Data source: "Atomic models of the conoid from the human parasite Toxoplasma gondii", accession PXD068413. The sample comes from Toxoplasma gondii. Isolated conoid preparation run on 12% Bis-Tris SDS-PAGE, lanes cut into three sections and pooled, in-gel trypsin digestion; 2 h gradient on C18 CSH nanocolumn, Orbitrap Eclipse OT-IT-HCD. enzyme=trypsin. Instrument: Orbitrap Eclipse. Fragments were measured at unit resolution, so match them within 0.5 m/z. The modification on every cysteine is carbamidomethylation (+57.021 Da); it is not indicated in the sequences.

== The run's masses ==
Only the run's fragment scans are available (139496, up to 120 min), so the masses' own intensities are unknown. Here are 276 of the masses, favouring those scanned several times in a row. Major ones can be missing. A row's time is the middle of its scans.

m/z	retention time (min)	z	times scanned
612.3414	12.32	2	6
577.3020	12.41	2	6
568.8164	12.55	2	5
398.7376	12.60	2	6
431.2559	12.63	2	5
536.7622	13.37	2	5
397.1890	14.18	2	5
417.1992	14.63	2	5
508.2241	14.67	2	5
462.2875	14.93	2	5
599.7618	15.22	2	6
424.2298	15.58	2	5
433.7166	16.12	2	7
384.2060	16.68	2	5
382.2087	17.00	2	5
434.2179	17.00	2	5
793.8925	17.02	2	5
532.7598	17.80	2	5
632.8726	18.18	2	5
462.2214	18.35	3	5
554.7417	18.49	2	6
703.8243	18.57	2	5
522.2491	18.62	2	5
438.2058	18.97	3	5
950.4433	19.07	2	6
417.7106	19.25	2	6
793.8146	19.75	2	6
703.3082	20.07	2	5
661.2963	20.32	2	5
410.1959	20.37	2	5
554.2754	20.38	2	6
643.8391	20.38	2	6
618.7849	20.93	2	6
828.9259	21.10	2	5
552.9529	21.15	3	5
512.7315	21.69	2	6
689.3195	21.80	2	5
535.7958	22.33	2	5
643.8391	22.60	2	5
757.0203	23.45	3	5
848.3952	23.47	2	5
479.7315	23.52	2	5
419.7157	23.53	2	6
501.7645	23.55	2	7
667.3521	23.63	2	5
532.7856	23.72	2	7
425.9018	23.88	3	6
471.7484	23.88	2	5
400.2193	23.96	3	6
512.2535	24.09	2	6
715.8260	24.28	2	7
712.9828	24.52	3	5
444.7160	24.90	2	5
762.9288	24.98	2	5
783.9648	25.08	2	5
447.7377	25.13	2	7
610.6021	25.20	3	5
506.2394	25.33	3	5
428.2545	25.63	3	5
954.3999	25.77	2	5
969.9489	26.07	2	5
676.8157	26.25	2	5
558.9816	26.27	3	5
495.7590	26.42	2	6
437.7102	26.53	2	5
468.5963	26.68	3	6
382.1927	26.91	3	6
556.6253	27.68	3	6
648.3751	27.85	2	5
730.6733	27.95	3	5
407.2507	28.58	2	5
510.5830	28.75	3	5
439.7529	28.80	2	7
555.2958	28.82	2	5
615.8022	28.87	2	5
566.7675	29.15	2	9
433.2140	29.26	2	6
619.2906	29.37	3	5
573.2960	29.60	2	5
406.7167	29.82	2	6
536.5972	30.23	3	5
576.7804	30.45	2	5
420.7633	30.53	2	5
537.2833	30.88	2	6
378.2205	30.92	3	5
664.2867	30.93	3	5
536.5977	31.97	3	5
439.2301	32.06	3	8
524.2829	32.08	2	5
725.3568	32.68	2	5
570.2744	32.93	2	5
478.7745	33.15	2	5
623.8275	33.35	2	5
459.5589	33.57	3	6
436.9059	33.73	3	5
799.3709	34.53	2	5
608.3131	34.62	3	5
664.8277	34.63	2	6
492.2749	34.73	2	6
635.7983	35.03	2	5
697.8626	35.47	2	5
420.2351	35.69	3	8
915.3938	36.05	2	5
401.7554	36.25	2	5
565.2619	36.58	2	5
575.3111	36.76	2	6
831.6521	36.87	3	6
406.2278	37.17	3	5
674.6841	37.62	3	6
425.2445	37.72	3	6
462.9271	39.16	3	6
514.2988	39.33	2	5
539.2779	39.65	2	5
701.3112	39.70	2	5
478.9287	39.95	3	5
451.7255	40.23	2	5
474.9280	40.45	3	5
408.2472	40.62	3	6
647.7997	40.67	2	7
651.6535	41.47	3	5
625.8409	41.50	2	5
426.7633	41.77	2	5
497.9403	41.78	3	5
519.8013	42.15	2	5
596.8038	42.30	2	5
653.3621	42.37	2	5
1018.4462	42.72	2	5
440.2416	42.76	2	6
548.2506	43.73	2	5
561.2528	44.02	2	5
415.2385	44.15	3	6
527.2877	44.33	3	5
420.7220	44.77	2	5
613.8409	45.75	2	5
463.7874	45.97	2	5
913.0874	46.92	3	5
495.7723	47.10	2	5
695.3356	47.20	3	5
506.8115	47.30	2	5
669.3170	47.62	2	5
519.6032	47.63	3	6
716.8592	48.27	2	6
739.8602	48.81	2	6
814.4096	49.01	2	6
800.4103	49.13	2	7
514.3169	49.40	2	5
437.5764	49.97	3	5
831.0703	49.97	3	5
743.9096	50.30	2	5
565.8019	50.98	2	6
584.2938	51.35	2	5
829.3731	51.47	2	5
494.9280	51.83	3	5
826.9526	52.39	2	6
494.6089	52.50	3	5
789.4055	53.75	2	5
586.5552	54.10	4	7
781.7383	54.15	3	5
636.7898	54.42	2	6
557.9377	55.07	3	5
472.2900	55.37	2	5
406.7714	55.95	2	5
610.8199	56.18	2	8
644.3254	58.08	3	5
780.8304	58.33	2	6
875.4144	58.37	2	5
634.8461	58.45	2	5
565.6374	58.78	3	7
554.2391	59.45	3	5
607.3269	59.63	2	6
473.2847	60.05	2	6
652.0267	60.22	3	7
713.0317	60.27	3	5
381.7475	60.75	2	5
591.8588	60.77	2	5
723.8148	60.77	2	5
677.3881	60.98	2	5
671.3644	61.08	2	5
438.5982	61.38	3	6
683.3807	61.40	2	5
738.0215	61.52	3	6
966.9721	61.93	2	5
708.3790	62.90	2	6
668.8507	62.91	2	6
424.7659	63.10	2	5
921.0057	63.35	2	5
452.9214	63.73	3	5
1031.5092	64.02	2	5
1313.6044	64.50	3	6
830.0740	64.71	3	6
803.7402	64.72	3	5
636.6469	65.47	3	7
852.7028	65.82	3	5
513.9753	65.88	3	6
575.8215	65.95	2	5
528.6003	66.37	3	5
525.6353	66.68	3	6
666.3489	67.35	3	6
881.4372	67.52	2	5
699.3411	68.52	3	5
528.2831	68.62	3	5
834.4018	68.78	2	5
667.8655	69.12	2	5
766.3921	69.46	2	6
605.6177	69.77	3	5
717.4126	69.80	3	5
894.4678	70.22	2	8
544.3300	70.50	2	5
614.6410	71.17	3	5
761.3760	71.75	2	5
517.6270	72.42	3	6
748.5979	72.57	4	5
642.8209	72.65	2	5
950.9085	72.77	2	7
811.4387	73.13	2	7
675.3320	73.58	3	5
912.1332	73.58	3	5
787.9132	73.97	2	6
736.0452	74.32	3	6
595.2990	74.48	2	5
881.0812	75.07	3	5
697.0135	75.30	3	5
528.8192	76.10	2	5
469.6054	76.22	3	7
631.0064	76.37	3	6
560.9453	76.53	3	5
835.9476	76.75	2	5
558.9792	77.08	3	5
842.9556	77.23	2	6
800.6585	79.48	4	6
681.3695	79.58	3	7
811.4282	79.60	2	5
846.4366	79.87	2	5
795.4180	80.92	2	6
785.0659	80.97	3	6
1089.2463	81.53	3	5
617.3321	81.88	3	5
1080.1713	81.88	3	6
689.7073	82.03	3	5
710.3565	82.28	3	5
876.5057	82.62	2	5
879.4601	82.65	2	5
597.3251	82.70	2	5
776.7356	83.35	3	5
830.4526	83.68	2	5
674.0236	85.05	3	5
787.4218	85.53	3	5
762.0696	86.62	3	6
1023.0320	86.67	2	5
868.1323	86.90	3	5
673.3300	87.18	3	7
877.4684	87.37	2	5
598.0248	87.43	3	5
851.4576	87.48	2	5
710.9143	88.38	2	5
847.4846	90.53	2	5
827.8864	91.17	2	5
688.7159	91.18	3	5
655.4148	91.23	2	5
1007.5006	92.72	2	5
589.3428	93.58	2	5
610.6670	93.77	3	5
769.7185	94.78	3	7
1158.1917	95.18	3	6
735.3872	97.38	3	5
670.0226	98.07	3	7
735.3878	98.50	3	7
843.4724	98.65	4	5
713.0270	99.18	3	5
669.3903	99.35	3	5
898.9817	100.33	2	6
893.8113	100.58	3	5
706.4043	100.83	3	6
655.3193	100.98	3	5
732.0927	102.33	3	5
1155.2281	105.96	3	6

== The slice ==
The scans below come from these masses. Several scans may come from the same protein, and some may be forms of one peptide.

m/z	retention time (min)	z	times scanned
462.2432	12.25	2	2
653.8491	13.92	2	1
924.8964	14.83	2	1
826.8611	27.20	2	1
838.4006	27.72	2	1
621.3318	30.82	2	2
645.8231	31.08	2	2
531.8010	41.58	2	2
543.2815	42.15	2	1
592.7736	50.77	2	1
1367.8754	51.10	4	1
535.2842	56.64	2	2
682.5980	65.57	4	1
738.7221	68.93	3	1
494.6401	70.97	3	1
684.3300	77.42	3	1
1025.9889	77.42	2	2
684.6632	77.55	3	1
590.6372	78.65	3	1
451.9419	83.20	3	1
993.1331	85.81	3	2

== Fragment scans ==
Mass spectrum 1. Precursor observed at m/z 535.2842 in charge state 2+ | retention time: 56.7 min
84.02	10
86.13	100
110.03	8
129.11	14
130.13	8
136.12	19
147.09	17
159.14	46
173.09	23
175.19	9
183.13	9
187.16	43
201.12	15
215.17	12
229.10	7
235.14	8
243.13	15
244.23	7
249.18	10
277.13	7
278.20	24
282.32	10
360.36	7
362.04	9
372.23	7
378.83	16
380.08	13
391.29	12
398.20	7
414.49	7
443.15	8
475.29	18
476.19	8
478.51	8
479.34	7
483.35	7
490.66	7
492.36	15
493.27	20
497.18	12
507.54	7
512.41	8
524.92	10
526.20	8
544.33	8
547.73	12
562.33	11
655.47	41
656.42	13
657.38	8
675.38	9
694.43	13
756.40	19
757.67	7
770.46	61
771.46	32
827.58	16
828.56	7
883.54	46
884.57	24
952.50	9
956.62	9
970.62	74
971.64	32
Assignments:
imm. L/I	86.13
y1-H2O	129.11
imm. Y	136.12
y1	147.09
a2	159.14
b2	187.16
y2	278.20
b3-H2O	282.32
y3	391.29
y4-NH3	475.29
y4	492.36
precursor-H2O²⁺	526.20
y5	655.47
y5 M+1	656.42
y6	770.46
y6 M+1	771.46
y7	883.54
y7 M+1	884.57
y8	970.62
y8 M+1	971.64
Candidate: VSIDYTIMK
Assignment confidence: 99%
From: Trypsin domain-containing protein (TGRH88_068130, A0A7J6K0R2)

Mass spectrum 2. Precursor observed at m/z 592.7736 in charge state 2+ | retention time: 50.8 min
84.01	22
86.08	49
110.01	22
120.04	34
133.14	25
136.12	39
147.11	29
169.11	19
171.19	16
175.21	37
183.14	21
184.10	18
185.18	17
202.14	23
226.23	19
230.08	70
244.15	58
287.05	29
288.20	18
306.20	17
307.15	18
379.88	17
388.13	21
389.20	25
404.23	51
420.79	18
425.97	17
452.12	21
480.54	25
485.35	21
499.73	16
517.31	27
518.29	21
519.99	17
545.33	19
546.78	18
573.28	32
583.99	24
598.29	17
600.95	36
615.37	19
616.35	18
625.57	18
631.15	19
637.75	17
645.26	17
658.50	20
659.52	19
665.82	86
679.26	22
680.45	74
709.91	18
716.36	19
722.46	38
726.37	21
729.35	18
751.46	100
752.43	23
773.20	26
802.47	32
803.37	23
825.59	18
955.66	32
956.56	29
Assignments:
imm. L/I	86.08
imm. F	120.04
imm. Y	136.12
y1	147.11
a2	202.14
y2-H2O	226.23
b2	230.08
y2	244.15
b3	287.05
y3	404.23
y4	517.31
precursor-H2O²⁺	583.99
y5	680.45
y6	751.46
y6 M+1	752.43
y8	955.66
Candidate: NDGFAYLCPK
Assignment confidence: 99%
From: Amino acid transporter 6-1 (ApiAT6-1, A0A125YQS6)

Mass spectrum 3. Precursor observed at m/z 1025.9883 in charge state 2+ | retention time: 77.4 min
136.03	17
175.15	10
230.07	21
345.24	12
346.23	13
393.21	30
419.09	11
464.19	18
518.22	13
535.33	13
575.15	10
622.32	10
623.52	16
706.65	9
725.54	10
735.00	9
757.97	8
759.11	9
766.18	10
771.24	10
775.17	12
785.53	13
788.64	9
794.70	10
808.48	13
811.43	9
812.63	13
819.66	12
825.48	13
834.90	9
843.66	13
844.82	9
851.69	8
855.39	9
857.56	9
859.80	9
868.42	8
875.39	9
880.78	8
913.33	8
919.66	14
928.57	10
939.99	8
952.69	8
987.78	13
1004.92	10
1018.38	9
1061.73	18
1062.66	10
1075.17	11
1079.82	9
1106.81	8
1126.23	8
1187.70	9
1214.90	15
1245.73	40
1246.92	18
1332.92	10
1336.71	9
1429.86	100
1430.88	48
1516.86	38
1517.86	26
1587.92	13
Assignments:
imm. Y	136.03
y1	175.15
b2	230.07
y3	345.24
b3	393.21
b4	464.19
b5-NH3	518.22
b5	535.33
b6	622.32
y11²⁺	623.52
y14²⁺	759.11
y15²⁺	794.70
y9	1061.73
y9 M+1	1062.66
y11	1245.73
y11 M+1	1246.92
y13	1429.86
y13 M+1	1430.88
y14	1516.86
y14 M+1	1517.86
y15	1587.92
Candidate: DNYAASPSPSPILYDDLGR
Assignment confidence: 99%
From: DnaJ domain-containing protein (TGME49_273630, S8F231)

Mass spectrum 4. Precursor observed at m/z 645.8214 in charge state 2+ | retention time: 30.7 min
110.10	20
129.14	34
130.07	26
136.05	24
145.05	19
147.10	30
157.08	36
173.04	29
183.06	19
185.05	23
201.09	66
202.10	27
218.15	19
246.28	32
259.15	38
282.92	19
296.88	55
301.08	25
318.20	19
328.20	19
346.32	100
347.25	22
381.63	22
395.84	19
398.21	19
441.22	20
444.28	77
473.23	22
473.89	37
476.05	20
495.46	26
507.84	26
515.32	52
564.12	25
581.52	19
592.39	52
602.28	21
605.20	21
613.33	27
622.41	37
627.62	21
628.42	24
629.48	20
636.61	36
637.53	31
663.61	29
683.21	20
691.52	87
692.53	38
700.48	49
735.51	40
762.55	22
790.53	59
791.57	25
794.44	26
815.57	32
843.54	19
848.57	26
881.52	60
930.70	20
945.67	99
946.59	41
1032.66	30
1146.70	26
Assignments:
y1-H2O	129.14
b2	145.05
y1	147.10
y2	246.28
b3	259.15
a4	318.20
b4-H2O	328.20
b4	346.32
y5	622.41
precursor-H2O²⁺	636.61
y6	735.51
y7	848.57
y8	945.67
y8 M+1	946.59
y9	1032.66
y10	1146.70
Candidate: SGNSPLLNM(+15.99)DVK
Assignment confidence: 99%
From: Amino acid transporter 6-1 (ApiAT6-1, A0A125YQS6)

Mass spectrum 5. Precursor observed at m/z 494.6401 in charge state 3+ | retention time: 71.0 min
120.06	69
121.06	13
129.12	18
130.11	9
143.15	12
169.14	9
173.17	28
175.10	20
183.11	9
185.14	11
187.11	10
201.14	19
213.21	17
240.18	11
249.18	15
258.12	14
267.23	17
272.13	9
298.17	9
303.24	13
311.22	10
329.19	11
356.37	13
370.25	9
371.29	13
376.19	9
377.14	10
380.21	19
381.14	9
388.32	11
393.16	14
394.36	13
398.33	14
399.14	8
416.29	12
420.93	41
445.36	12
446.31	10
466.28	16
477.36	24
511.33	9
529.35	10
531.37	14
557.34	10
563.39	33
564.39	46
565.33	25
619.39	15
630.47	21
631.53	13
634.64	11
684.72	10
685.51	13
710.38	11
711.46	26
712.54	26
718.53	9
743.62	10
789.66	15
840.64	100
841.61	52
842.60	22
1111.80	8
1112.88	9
Assignments:
y1-H2O	129.12
a2	173.17
b2-H2O	183.11
b2	201.14
b3-H2O	240.18
b3	258.12
y2	303.24
b8²⁺	370.25
b4	371.29
y7²⁺	420.93
y8²⁺	477.36
b6-H2O	511.33
b6	529.35
y4	531.37
y5	630.47
y6	743.62
y7	840.64
y7 M+1	841.61
y10	1111.80
Candidate: ISGISALPIVLDRK
Assignment confidence: 99%
From: Trypsin domain-containing protein (TGRH88_068130, A0A7J6K0R2)

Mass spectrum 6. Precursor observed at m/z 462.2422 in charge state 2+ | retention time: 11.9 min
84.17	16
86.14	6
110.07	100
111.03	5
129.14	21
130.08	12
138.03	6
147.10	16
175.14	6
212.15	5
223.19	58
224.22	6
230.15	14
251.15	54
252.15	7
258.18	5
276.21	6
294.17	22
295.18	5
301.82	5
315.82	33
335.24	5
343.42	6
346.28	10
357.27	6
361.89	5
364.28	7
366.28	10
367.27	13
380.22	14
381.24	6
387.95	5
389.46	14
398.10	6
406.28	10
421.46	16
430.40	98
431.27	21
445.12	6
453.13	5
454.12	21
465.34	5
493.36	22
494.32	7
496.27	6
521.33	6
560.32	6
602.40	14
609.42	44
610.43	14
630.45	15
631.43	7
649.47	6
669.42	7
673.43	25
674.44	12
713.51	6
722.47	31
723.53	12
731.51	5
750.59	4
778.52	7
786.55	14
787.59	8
Assignments:
imm. L/I	86.14
y1-H2O	129.14
y1	147.10
a2	223.19
b2	251.15
y2-H2O	276.21
y2	294.17
b5²⁺	315.82
b3-H2O	346.28
b3	364.28
b6²⁺	389.46
y3	431.27
a4	465.34
b4	493.36
b4 M+1	494.32
y4	560.32
a5	602.40
b5	630.45
b5 M+1	631.43
y5	673.43
y5 M+1	674.44
y6	786.55
y6 M+1	787.59
Candidate: HLLEHM(+15.99)K
Assignment confidence: 99%
From: Trypsin domain-containing protein (TGRH88_068130, A0A7J6K0R2)

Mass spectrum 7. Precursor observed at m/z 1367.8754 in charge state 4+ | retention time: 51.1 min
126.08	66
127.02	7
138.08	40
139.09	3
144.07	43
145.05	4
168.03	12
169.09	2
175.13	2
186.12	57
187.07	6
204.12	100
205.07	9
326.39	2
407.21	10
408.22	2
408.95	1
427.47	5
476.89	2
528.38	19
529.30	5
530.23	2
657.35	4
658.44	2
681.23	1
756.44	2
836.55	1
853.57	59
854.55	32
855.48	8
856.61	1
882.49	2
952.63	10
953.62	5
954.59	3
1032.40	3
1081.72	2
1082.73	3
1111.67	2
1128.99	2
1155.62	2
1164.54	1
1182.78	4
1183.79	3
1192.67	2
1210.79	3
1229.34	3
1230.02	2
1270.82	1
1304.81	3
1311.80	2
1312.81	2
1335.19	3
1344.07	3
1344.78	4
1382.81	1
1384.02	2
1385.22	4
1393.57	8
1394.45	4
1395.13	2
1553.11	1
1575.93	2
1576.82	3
Assignments: no ion series assigned
Candidate: no confident match

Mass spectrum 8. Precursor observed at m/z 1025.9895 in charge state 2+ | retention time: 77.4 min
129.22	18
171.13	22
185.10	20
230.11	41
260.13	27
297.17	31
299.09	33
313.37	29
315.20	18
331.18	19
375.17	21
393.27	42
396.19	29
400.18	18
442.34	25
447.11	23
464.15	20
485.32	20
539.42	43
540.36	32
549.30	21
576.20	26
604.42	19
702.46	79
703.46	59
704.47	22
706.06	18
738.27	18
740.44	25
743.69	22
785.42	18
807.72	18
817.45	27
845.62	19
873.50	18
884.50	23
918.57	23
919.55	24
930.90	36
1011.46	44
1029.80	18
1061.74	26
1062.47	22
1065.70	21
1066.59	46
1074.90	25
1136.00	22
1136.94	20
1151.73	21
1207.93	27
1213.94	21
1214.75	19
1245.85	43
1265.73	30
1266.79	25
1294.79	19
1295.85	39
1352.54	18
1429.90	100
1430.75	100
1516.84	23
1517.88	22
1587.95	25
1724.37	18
The same precursor as scan 3 and at about the same time. Shared peaks include scan 3's b2, b3, y9, y11, y13, y14 and y15.
Assignments:
b2	230.11
b3-H2O	375.17
b3	393.27
y4-H2O	442.34
b6-H2O	604.42
b7-NH3	702.46
y9	1061.74
y11	1245.85
b13-H2O	1295.85
y13	1429.90
y13 M+1	1430.75
y14	1516.84
y14 M+1	1517.88
y15	1587.95
Candidate: DNYAASPSPSPILYDDLGR
Assignment confidence: 90%
From: DnaJ domain-containing protein (TGME49_273630, S8F231)

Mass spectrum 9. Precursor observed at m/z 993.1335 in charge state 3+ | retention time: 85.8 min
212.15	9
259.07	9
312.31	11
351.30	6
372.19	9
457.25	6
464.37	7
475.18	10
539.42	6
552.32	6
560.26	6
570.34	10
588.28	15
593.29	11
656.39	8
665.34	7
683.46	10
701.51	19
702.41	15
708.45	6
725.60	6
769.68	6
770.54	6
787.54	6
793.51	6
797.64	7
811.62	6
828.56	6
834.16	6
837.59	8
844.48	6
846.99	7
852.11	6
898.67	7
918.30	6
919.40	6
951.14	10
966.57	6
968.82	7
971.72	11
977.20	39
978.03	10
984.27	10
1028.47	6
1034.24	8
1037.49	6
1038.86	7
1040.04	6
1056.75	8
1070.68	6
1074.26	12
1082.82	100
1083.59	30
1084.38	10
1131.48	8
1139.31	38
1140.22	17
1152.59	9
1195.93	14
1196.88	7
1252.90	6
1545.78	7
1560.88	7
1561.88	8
Assignments:
y3	351.30
b4-H2O	457.25
y4	464.37
b4	475.18
a5	560.26
b5-H2O	570.34
b5	588.28
y5	593.29
b6-H2O	683.46
b6	701.51
y6	708.45
y7	837.59
y14²⁺	846.99
y15-H2O²⁺	919.40
y8	966.57
y16²⁺	977.20
y17²⁺	1034.24
y9	1037.49
y18²⁺	1082.82
y19²⁺	1139.31
y10	1152.59
y20²⁺	1195.93
y13	1545.78
Candidate: SEEELLLPNPYFHQQDAEEN(+0.98)EIGFK
Assignment confidence: 98%
From: Trypsin domain-containing protein (TGRH88_068130, A0A7J6K0R2)

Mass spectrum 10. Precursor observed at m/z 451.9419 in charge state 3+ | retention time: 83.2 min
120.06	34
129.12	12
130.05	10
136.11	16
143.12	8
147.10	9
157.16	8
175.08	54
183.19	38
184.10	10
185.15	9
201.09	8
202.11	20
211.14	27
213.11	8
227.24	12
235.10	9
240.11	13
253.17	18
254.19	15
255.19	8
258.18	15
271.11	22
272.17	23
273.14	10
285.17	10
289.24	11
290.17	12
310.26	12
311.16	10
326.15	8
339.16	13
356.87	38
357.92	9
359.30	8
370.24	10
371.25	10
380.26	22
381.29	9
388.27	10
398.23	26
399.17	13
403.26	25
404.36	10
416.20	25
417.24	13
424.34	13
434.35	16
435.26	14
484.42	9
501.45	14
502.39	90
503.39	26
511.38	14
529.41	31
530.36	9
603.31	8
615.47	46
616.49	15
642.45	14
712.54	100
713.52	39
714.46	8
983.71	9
Relative to scan 5, the neutral mass is about 128.09 Da lighter. Shared peaks include that scan's b3, b6 and b8²⁺. Moved by the same mass: that scan's y2 to 175.08 (y1 here), y4 to 403.26 (y3 here), y5 to 502.39 (y4 here), y6 to 615.47 (y5 here), y7 to 712.54 (y6 here).
Assignments:
y1-H2O	157.16
y1	175.08
b2-H2O	183.19
b3	258.18
y2-H2O	272.17
y2	290.17
y6²⁺	356.87
b8²⁺	370.24
y3	403.26
y3 M+1	404.36
y4-H2O	484.42
y4	502.39
y4 M+1	503.39
b6-H2O	511.38
b6	529.41
b6 M+1	530.36
y5	615.47
y5 M+1	616.49
b7	642.45
y6	712.54
y6 M+1	713.52
y9	983.71
Candidate: ISGISALPIVLDR
Assignment confidence: 99%
From: Trypsin domain-containing protein (TGRH88_068130, A0A7J6K0R2)

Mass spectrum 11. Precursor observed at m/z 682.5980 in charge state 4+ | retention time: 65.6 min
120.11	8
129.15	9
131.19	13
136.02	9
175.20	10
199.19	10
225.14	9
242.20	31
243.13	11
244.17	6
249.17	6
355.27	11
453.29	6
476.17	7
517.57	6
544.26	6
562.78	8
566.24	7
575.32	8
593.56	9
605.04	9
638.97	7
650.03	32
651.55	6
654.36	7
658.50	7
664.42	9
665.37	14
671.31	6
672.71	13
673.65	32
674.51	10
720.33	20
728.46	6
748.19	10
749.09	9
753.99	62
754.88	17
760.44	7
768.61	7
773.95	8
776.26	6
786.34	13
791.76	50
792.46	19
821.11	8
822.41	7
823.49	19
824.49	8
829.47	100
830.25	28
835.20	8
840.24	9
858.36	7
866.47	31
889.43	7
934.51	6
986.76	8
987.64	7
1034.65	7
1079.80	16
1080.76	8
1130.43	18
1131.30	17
Assignments: no ion series assigned
Candidate: none found

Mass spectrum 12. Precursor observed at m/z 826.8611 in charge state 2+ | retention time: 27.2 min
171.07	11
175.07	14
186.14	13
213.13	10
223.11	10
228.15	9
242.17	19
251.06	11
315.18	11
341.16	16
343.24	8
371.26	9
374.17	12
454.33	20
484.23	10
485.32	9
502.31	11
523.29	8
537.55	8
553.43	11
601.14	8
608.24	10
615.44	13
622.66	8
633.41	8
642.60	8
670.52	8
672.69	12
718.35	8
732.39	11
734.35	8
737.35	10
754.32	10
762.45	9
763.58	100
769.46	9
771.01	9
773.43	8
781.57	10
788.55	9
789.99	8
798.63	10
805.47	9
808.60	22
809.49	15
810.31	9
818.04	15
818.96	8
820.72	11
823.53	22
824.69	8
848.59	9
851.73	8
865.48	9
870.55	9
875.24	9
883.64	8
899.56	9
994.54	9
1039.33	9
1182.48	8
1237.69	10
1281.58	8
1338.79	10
Assignments:
y1	175.07
b2	186.14
b3	315.18
a5	502.31
y5	537.55
y6	608.24
y13²⁺	734.35
y7	737.35
precursor-H2O²⁺	818.04
y8	865.48
y9	994.54
y11	1237.69
y12	1338.79
Candidate: NAETNEEQEAGASFR
Assignment confidence: 99%
From: DNA2/NAM7 helicase-like C-terminal domain-containing protein (TGME49_270090, S8G9H6)

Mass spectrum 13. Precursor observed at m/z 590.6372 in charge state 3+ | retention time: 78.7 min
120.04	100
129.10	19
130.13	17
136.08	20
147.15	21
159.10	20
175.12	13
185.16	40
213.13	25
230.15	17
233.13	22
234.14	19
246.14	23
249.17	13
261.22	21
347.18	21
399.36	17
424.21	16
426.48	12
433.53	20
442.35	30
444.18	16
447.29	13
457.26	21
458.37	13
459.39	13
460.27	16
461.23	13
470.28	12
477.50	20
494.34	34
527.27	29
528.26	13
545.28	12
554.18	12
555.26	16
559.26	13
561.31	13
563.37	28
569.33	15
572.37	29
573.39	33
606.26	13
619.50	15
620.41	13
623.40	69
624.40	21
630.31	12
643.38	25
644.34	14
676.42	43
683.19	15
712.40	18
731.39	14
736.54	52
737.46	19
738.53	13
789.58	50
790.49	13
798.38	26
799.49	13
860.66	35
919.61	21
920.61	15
Assignments:
imm. F	120.04
y1-H2O	129.10
y1	147.15
a2	185.16
b2	213.13
y2	246.14
y3	347.18
y7²⁺	442.35
b8²⁺	444.18
b4	470.28
y4	494.34
y5	623.40
y5 M+1	624.40
b12²⁺	712.40
y6	736.54
y6 M+1	737.46
Candidate: IVEQSTDNFLEFTVK
Assignment confidence: 99%
From: Trypsin domain-containing protein (TGRH88_068130, A0A7J6K0R2)

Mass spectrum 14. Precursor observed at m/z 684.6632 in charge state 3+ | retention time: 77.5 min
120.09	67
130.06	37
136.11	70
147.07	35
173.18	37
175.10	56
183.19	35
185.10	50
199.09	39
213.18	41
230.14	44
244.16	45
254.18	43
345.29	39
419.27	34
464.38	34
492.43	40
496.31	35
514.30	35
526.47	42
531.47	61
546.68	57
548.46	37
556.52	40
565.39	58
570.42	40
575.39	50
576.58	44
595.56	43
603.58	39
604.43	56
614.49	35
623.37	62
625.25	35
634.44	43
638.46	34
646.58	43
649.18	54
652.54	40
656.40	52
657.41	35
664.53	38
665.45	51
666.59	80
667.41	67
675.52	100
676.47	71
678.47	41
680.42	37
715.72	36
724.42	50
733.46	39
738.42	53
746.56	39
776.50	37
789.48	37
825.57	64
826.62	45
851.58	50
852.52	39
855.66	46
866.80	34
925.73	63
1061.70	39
Assignments:
imm. Y	136.11
y1	175.10
b2	230.14
y3	345.29
b4	464.38
y9²⁺	531.47
y5	575.39
y11²⁺	623.37
precursor-H2O³⁺	678.47
y13²⁺	715.72
y6	738.42
y7	851.58
y9	1061.70
Candidate: DNYAASPSPSPILYDDLGR with an M+1 precursor
Assignment confidence: 99%
From: DnaJ domain-containing protein (TGME49_273630, S8F231)

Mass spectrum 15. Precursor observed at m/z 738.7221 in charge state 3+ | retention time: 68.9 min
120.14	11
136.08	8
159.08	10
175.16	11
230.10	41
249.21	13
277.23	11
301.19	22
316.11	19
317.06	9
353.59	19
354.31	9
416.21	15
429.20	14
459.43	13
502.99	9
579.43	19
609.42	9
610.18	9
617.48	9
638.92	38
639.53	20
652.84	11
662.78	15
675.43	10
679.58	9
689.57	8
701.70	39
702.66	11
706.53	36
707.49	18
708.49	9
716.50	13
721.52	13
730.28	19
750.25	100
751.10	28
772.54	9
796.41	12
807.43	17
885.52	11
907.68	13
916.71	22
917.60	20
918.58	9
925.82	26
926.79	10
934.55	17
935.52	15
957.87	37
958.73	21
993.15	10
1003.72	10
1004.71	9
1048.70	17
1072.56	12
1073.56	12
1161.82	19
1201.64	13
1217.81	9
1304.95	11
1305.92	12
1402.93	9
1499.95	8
Assignments:
imm. F	120.14
y1	175.16
b2	230.10
b3	301.19
y5	609.42
y19³⁺	638.92
y12²⁺	652.84
y20³⁺	662.78
b15-H2O²⁺ or y6-NH3	689.57
y13²⁺	701.70
y6	706.53
y6 M+1	707.49
b8	716.50
y14²⁺	750.25
b9-NH3	796.41
b19²⁺	907.68
y8	916.71
y19²⁺	957.87
y20²⁺	993.15
y9	1003.72
y12	1304.95
Candidate: TQAPGGGM(+15.99)PPPGFSPLPHALLR
Assignment confidence: 99%
From: DnaJ domain-containing protein (TGME49_273630, S8F231)

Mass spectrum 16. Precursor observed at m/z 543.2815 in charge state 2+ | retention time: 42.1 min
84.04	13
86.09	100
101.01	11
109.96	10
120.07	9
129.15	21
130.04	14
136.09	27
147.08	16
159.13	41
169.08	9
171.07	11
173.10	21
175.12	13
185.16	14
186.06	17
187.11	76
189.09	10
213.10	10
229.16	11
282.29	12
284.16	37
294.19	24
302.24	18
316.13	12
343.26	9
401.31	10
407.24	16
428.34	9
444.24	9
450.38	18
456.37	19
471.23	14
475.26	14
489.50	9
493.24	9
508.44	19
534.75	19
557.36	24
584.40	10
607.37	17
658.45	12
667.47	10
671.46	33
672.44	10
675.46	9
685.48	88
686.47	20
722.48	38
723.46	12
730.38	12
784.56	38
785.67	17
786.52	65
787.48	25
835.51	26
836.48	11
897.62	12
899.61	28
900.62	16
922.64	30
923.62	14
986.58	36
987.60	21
Relative to scan 1, this peptide measures about 15.99 Da heavier. The peaks in common include scan 1's b2 and y1. Shifted by that mass: that scan's y2 to 294.19, y3 to 407.24, y4 to 508.44, y5 to 671.46, y6 to 786.52.
Assignments:
imm. L/I	86.09
y1-H2O	129.15
imm. Y	136.09
y1	147.08
a2	159.13
b2-H2O	169.08
b2	187.11
b3-H2O	282.29
y2	294.19
y3	407.24
y7²⁺	450.38
y4	508.44
y5	671.46
y5 M+1	672.44
y6	786.52
y6 M+1	787.48
y7	899.61
y7 M+1	900.62
y8	986.58
y8 M+1	987.60
Candidate: VSIDYTIM(+15.99)K
Assignment confidence: 99%
From: Trypsin domain-containing protein (TGRH88_068130, A0A7J6K0R2)

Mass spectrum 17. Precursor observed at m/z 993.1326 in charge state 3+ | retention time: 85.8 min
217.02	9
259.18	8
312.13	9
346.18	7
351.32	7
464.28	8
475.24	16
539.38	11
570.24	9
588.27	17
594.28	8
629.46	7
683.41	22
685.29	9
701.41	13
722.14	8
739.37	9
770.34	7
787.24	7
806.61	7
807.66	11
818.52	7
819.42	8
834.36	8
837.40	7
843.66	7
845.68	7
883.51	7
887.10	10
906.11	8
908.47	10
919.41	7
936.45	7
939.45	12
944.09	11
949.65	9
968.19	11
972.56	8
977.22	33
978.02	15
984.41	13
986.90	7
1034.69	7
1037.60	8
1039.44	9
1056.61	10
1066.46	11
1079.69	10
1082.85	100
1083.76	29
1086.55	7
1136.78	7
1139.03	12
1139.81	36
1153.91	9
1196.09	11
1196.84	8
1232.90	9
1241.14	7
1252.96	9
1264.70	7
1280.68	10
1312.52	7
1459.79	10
The same precursor as scan 9 and at about the same time. The peaks in common include scan 9's b6, y3, y4, y7, y9, y16²⁺, y18²⁺ and y19²⁺.
Assignments:
b2	217.02
b3	346.18
y3	351.32
y4	464.28
b4	475.24
b5-H2O	570.24
b5	588.27
b6-H2O	683.41
b6	701.41
y18³⁺	722.14
y7-H2O	819.42
y7	837.40
a8	883.51
y15-H2O²⁺	919.41
y16-H2O²⁺	968.19
y16²⁺	977.22
y9	1037.60
y18²⁺	1082.85
y19²⁺	1139.03
y11	1280.68
Candidate: SEEELLLPNPYFHQQDAEEN(+0.98)EIGFK
Assignment confidence: 85%
Runners-up: anything else, probability 15%
From: Trypsin domain-containing protein (TGRH88_068130, A0A7J6K0R2)

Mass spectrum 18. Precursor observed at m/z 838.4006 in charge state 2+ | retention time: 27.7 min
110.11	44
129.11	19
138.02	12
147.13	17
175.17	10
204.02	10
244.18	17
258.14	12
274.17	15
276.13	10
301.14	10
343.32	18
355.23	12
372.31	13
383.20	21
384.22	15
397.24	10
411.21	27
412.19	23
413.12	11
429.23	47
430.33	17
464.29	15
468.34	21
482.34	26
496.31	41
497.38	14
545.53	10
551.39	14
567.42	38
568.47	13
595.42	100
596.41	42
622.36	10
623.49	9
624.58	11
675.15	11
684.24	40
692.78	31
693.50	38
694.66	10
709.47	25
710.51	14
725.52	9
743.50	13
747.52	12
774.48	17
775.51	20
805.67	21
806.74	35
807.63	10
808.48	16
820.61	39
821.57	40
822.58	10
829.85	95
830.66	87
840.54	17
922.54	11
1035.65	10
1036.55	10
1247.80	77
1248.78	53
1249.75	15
Assignments:
imm. H	110.11
y1-H2O	129.11
y1	147.13
b2-H2O	274.17
y2	276.13
y7²⁺	355.23
b3-H2O	411.21
b3	429.23
b3 M+1	430.33
y4	464.29
y5	551.39
y6	622.36
y12²⁺ or b5-NH3	624.58
y13²⁺	692.78
y7	709.47
y7 M+1	710.51
y14²⁺	774.48
y8	808.48
precursor-H2O²⁺	829.85
y9	922.54
y10	1035.65
b9-H2O	1036.55
y12	1247.80
y12 M+1	1248.78
Candidate: QYHPDLNVSASSTEK
Assignment confidence: 99%
From: DnaJ domain-containing protein (TGME49_273630, S8F231)

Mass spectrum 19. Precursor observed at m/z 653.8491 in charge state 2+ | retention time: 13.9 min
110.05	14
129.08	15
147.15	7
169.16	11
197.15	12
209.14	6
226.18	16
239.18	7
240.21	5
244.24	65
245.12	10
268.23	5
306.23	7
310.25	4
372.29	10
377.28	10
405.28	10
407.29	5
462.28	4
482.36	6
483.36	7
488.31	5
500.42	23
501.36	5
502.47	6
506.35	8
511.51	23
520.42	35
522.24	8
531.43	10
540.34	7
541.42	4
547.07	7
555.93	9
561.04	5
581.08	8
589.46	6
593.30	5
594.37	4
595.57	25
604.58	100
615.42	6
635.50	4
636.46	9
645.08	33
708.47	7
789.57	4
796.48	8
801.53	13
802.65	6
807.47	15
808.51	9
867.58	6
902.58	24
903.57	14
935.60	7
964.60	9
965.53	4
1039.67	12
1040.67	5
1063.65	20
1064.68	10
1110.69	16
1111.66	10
Assignments:
imm. H	110.05
y1	147.15
a2	169.16
b2	197.15
y2-H2O	226.18
y2	244.24
b3	268.23
y3	372.29
a4	377.28
b4	405.28
y4-H2O	482.36
y4-NH3	483.36
b5-H2O	488.31
y4	500.42
y4 M+1	501.36
b5	506.35
y8-H2O²⁺	511.51
y8²⁺	520.42
y9²⁺	555.93
y10-H2O²⁺	595.57
y10²⁺	604.58
y5	615.42
precursor-H2O²⁺	645.08
b7-H2O	789.57
y6	801.53
y6 M+1	802.65
b7	807.47
b7 M+1	808.51
y7	902.58
y7 M+1	903.57
b8	935.60
y8	1039.67
y8 M+1	1040.67
b9	1063.65
b9 M+1	1064.68
y9	1110.69
y9 M+1	1111.66
Candidate: VPAHTWDQKPK
Assignment confidence: 99%
From: Trypsin domain-containing protein (TGRH88_068130, A0A7J6K0R2)

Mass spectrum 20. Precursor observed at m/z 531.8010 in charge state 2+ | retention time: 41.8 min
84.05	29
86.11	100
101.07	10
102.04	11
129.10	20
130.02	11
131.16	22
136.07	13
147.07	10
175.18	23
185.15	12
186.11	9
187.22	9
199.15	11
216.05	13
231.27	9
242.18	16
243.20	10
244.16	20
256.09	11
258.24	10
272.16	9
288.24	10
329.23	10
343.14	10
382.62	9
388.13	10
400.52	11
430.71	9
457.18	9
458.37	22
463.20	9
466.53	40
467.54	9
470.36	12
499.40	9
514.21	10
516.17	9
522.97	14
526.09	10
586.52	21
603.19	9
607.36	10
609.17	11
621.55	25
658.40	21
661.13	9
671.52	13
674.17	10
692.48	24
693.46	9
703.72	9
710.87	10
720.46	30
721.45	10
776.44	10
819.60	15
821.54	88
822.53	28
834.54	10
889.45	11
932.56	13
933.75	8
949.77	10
Assignments:
imm. Y	136.07
y1	175.18
b2	242.18
y2	288.24
y4	458.37
y8-H2O²⁺	466.53
precursor-H2O²⁺	522.97
y5	621.55
b6-H2O	658.40
y6	692.48
y6 M+1	693.46
y7	821.54
y7 M+1	822.53
y8-NH3	932.56
y8-NH3 M+1	933.75
Candidate: IQEAYAVLR
Assignment confidence: 99%
From: DnaJ domain-containing protein (TGME49_273630, S8F231)

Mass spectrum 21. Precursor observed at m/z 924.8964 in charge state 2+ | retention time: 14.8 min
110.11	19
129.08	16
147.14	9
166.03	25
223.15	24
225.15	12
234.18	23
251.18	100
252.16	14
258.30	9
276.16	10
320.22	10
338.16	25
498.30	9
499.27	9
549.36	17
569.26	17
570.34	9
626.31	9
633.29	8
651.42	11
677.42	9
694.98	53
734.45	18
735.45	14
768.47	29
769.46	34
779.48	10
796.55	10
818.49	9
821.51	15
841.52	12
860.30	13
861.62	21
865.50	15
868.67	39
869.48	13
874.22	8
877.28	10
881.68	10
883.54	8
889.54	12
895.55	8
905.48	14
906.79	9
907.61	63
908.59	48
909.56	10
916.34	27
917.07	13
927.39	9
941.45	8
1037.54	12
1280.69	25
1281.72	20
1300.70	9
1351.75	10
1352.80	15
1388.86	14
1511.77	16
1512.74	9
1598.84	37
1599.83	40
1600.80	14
Assignments:
imm. H	110.11
y1-H2O	129.08
y1	147.14
a2	223.15
b2	251.18
y2-H2O	258.30
y2	276.16
b3-H2O	320.22
b3	338.16
b4	498.30
y4	549.36
b5	569.26
b6	626.31
y5	677.42
y6	734.45
y7	821.51
y16²⁺	868.67
precursor-H2O²⁺	916.34
b9	941.45
y9	1037.54
y12	1280.69
y12 M+1	1281.72
b13	1300.70
y13	1351.75
y14	1511.77
y14 M+1	1512.74
y15	1598.84
y15 M+1	1599.83
Candidate: LHSCAGGEESSGQCLEK
Assignment confidence: 99%
From: Amino acid transporter 6-1 (ApiAT6-1, A0A125YQS6)

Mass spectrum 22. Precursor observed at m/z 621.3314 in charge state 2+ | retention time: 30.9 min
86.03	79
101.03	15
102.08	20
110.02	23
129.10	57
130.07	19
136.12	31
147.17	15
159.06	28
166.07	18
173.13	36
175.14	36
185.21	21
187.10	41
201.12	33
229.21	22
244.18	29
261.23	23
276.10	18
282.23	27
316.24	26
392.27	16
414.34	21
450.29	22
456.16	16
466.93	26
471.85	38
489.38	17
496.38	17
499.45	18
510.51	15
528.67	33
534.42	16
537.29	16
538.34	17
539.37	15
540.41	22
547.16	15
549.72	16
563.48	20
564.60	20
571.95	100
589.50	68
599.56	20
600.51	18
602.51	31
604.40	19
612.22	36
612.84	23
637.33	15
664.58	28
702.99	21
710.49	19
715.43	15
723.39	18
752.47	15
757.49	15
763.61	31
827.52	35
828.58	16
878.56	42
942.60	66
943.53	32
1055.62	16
Against scan 16, this peptide measures about 156.10 Da heavier. Recurring here: scan 16's b2. Moved by the same mass: scan 16's y2 to 450.29 (y3 here), y3 to 563.48 (y4 here), y4 to 664.58 (y5 here), y5 to 827.52 (y6 here), y6 to 942.60 (y7 here).
Assignments:
imm. L/I	86.03
imm. Y	136.12
a2	159.06
y1	175.14
b2	187.10
b3-H2O	282.23
y6²⁺	414.34
y3	450.29
y7²⁺	471.85
y8²⁺	528.67
y4	563.48
y9²⁺	571.95
precursor-H2O²⁺	612.22
y5	664.58
y6	827.52
y6 M+1	828.58
y7	942.60
y7 M+1	943.53
y8	1055.62
Candidate: VSIDYTIM(+15.99)KR
Assignment confidence: 95%
From: Trypsin domain-containing protein (TGRH88_068130, A0A7J6K0R2)

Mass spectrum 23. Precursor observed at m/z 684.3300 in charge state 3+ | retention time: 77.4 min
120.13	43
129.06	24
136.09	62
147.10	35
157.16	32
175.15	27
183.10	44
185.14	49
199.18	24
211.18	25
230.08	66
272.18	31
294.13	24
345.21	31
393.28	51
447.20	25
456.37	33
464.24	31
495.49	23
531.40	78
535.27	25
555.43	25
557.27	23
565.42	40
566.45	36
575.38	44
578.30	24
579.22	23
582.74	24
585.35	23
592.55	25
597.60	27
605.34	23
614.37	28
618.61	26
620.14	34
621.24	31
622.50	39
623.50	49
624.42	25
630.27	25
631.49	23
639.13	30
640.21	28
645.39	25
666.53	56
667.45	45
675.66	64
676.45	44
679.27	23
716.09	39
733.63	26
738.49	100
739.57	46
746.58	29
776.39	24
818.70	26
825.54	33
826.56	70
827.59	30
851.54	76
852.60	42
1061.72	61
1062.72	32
The same neutral mass as scan 3, in a different charge state and at about the same time. Shared peaks include that scan's b3, b4, b5, b6, y1, y3, y9 and y11²⁺.
Assignments:
imm. Y	136.09
y1	175.15
y3	345.21
b3	393.28
b4-NH3	447.20
b4	464.24
y9²⁺	531.40
b5	535.27
y5	575.38
b6-NH3	605.34
b6	622.50
y11²⁺	623.50
y6	738.49
y6 M+1	739.57
y7	851.54
y7 M+1	852.60
y9	1061.72
y9 M+1	1062.72
Candidate: DNYAASPSPSPILYDDLGR
Assignment confidence: 99%
From: DnaJ domain-containing protein (TGME49_273630, S8F231)

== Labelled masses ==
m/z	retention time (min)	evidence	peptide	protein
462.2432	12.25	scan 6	HLLEHM(+15.99)K	Trypsin domain-containing protein (A0A7J6K0R2)
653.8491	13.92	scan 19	VPAHTWDQKPK	Trypsin domain-containing protein (A0A7J6K0R2)
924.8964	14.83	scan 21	LHSCAGGEESSGQCLEK	ApiAT6-1
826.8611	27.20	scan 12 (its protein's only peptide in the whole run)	NAETNEEQEAGASFR	DNA2/NAM7 helicase-like C-terminal domain-containing protein (S8G9H6) (rests on one peptide)
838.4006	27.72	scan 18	QYHPDLNVSASSTEK	DnaJ domain-containing protein (S8F231)
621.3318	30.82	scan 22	VSIDYTIM(+15.99)KR	Trypsin domain-containing protein (A0A7J6K0R2)
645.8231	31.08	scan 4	SGNSPLLNM(+15.99)DVK	ApiAT6-1
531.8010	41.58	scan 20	IQEAYAVLR	DnaJ domain-containing protein (S8F231)
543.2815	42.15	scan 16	VSIDYTIM(+15.99)K	Trypsin domain-containing protein (A0A7J6K0R2)
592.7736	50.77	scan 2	NDGFAYLCPK	ApiAT6-1
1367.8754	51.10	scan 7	unknown	-
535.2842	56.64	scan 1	VSIDYTIMK	Trypsin domain-containing protein (A0A7J6K0R2)
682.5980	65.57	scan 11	unknown	-
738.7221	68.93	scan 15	TQAPGGGM(+15.99)PPPGFSPLPHALLR	DnaJ domain-containing protein (S8F231)
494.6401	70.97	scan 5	ISGISALPIVLDRK	Trypsin domain-containing protein (A0A7J6K0R2)
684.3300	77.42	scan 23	DNYAASPSPSPILYDDLGR	DnaJ domain-containing protein (S8F231)
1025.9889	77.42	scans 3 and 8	DNYAASPSPSPILYDDLGR	DnaJ domain-containing protein (S8F231)
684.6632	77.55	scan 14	DNYAASPSPSPILYDDLGR with an M+1 precursor	DnaJ domain-containing protein (S8F231)
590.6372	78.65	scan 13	IVEQSTDNFLEFTVK	Trypsin domain-containing protein (A0A7J6K0R2)
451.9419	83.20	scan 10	ISGISALPIVLDR	Trypsin domain-containing protein (A0A7J6K0R2)
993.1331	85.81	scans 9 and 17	SEEELLLPNPYFHQQDAEEN(+0.98)EIGFK	Trypsin domain-containing protein (A0A7J6K0R2)

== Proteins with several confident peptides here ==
- Scans 1, 5, 6, 9, 10, 13, 16, 17, 19 and 22: 8 peptides of Trypsin domain-containing protein (TGRH88_068130, A0A7J6K0R2). These scans cover residues 736-760, 787-796, 826-836, 851-857 and 921-949 of its 972 residues.
- Scans 2, 4 and 21: 3 peptides of Amino acid transporter 6-1 (ApiAT6-1, A0A125YQS6). These scans cover residues 15-31, 95-104 and 512-523 of its 566 residues.
- Scans 3, 8, 14, 15, 18, 20 and 23: 4 peptides of DnaJ domain-containing protein (TGME49_273630, S8F231). These scans cover residues 33-47, 51-59, 143-164 and 188-206 of its 232 residues.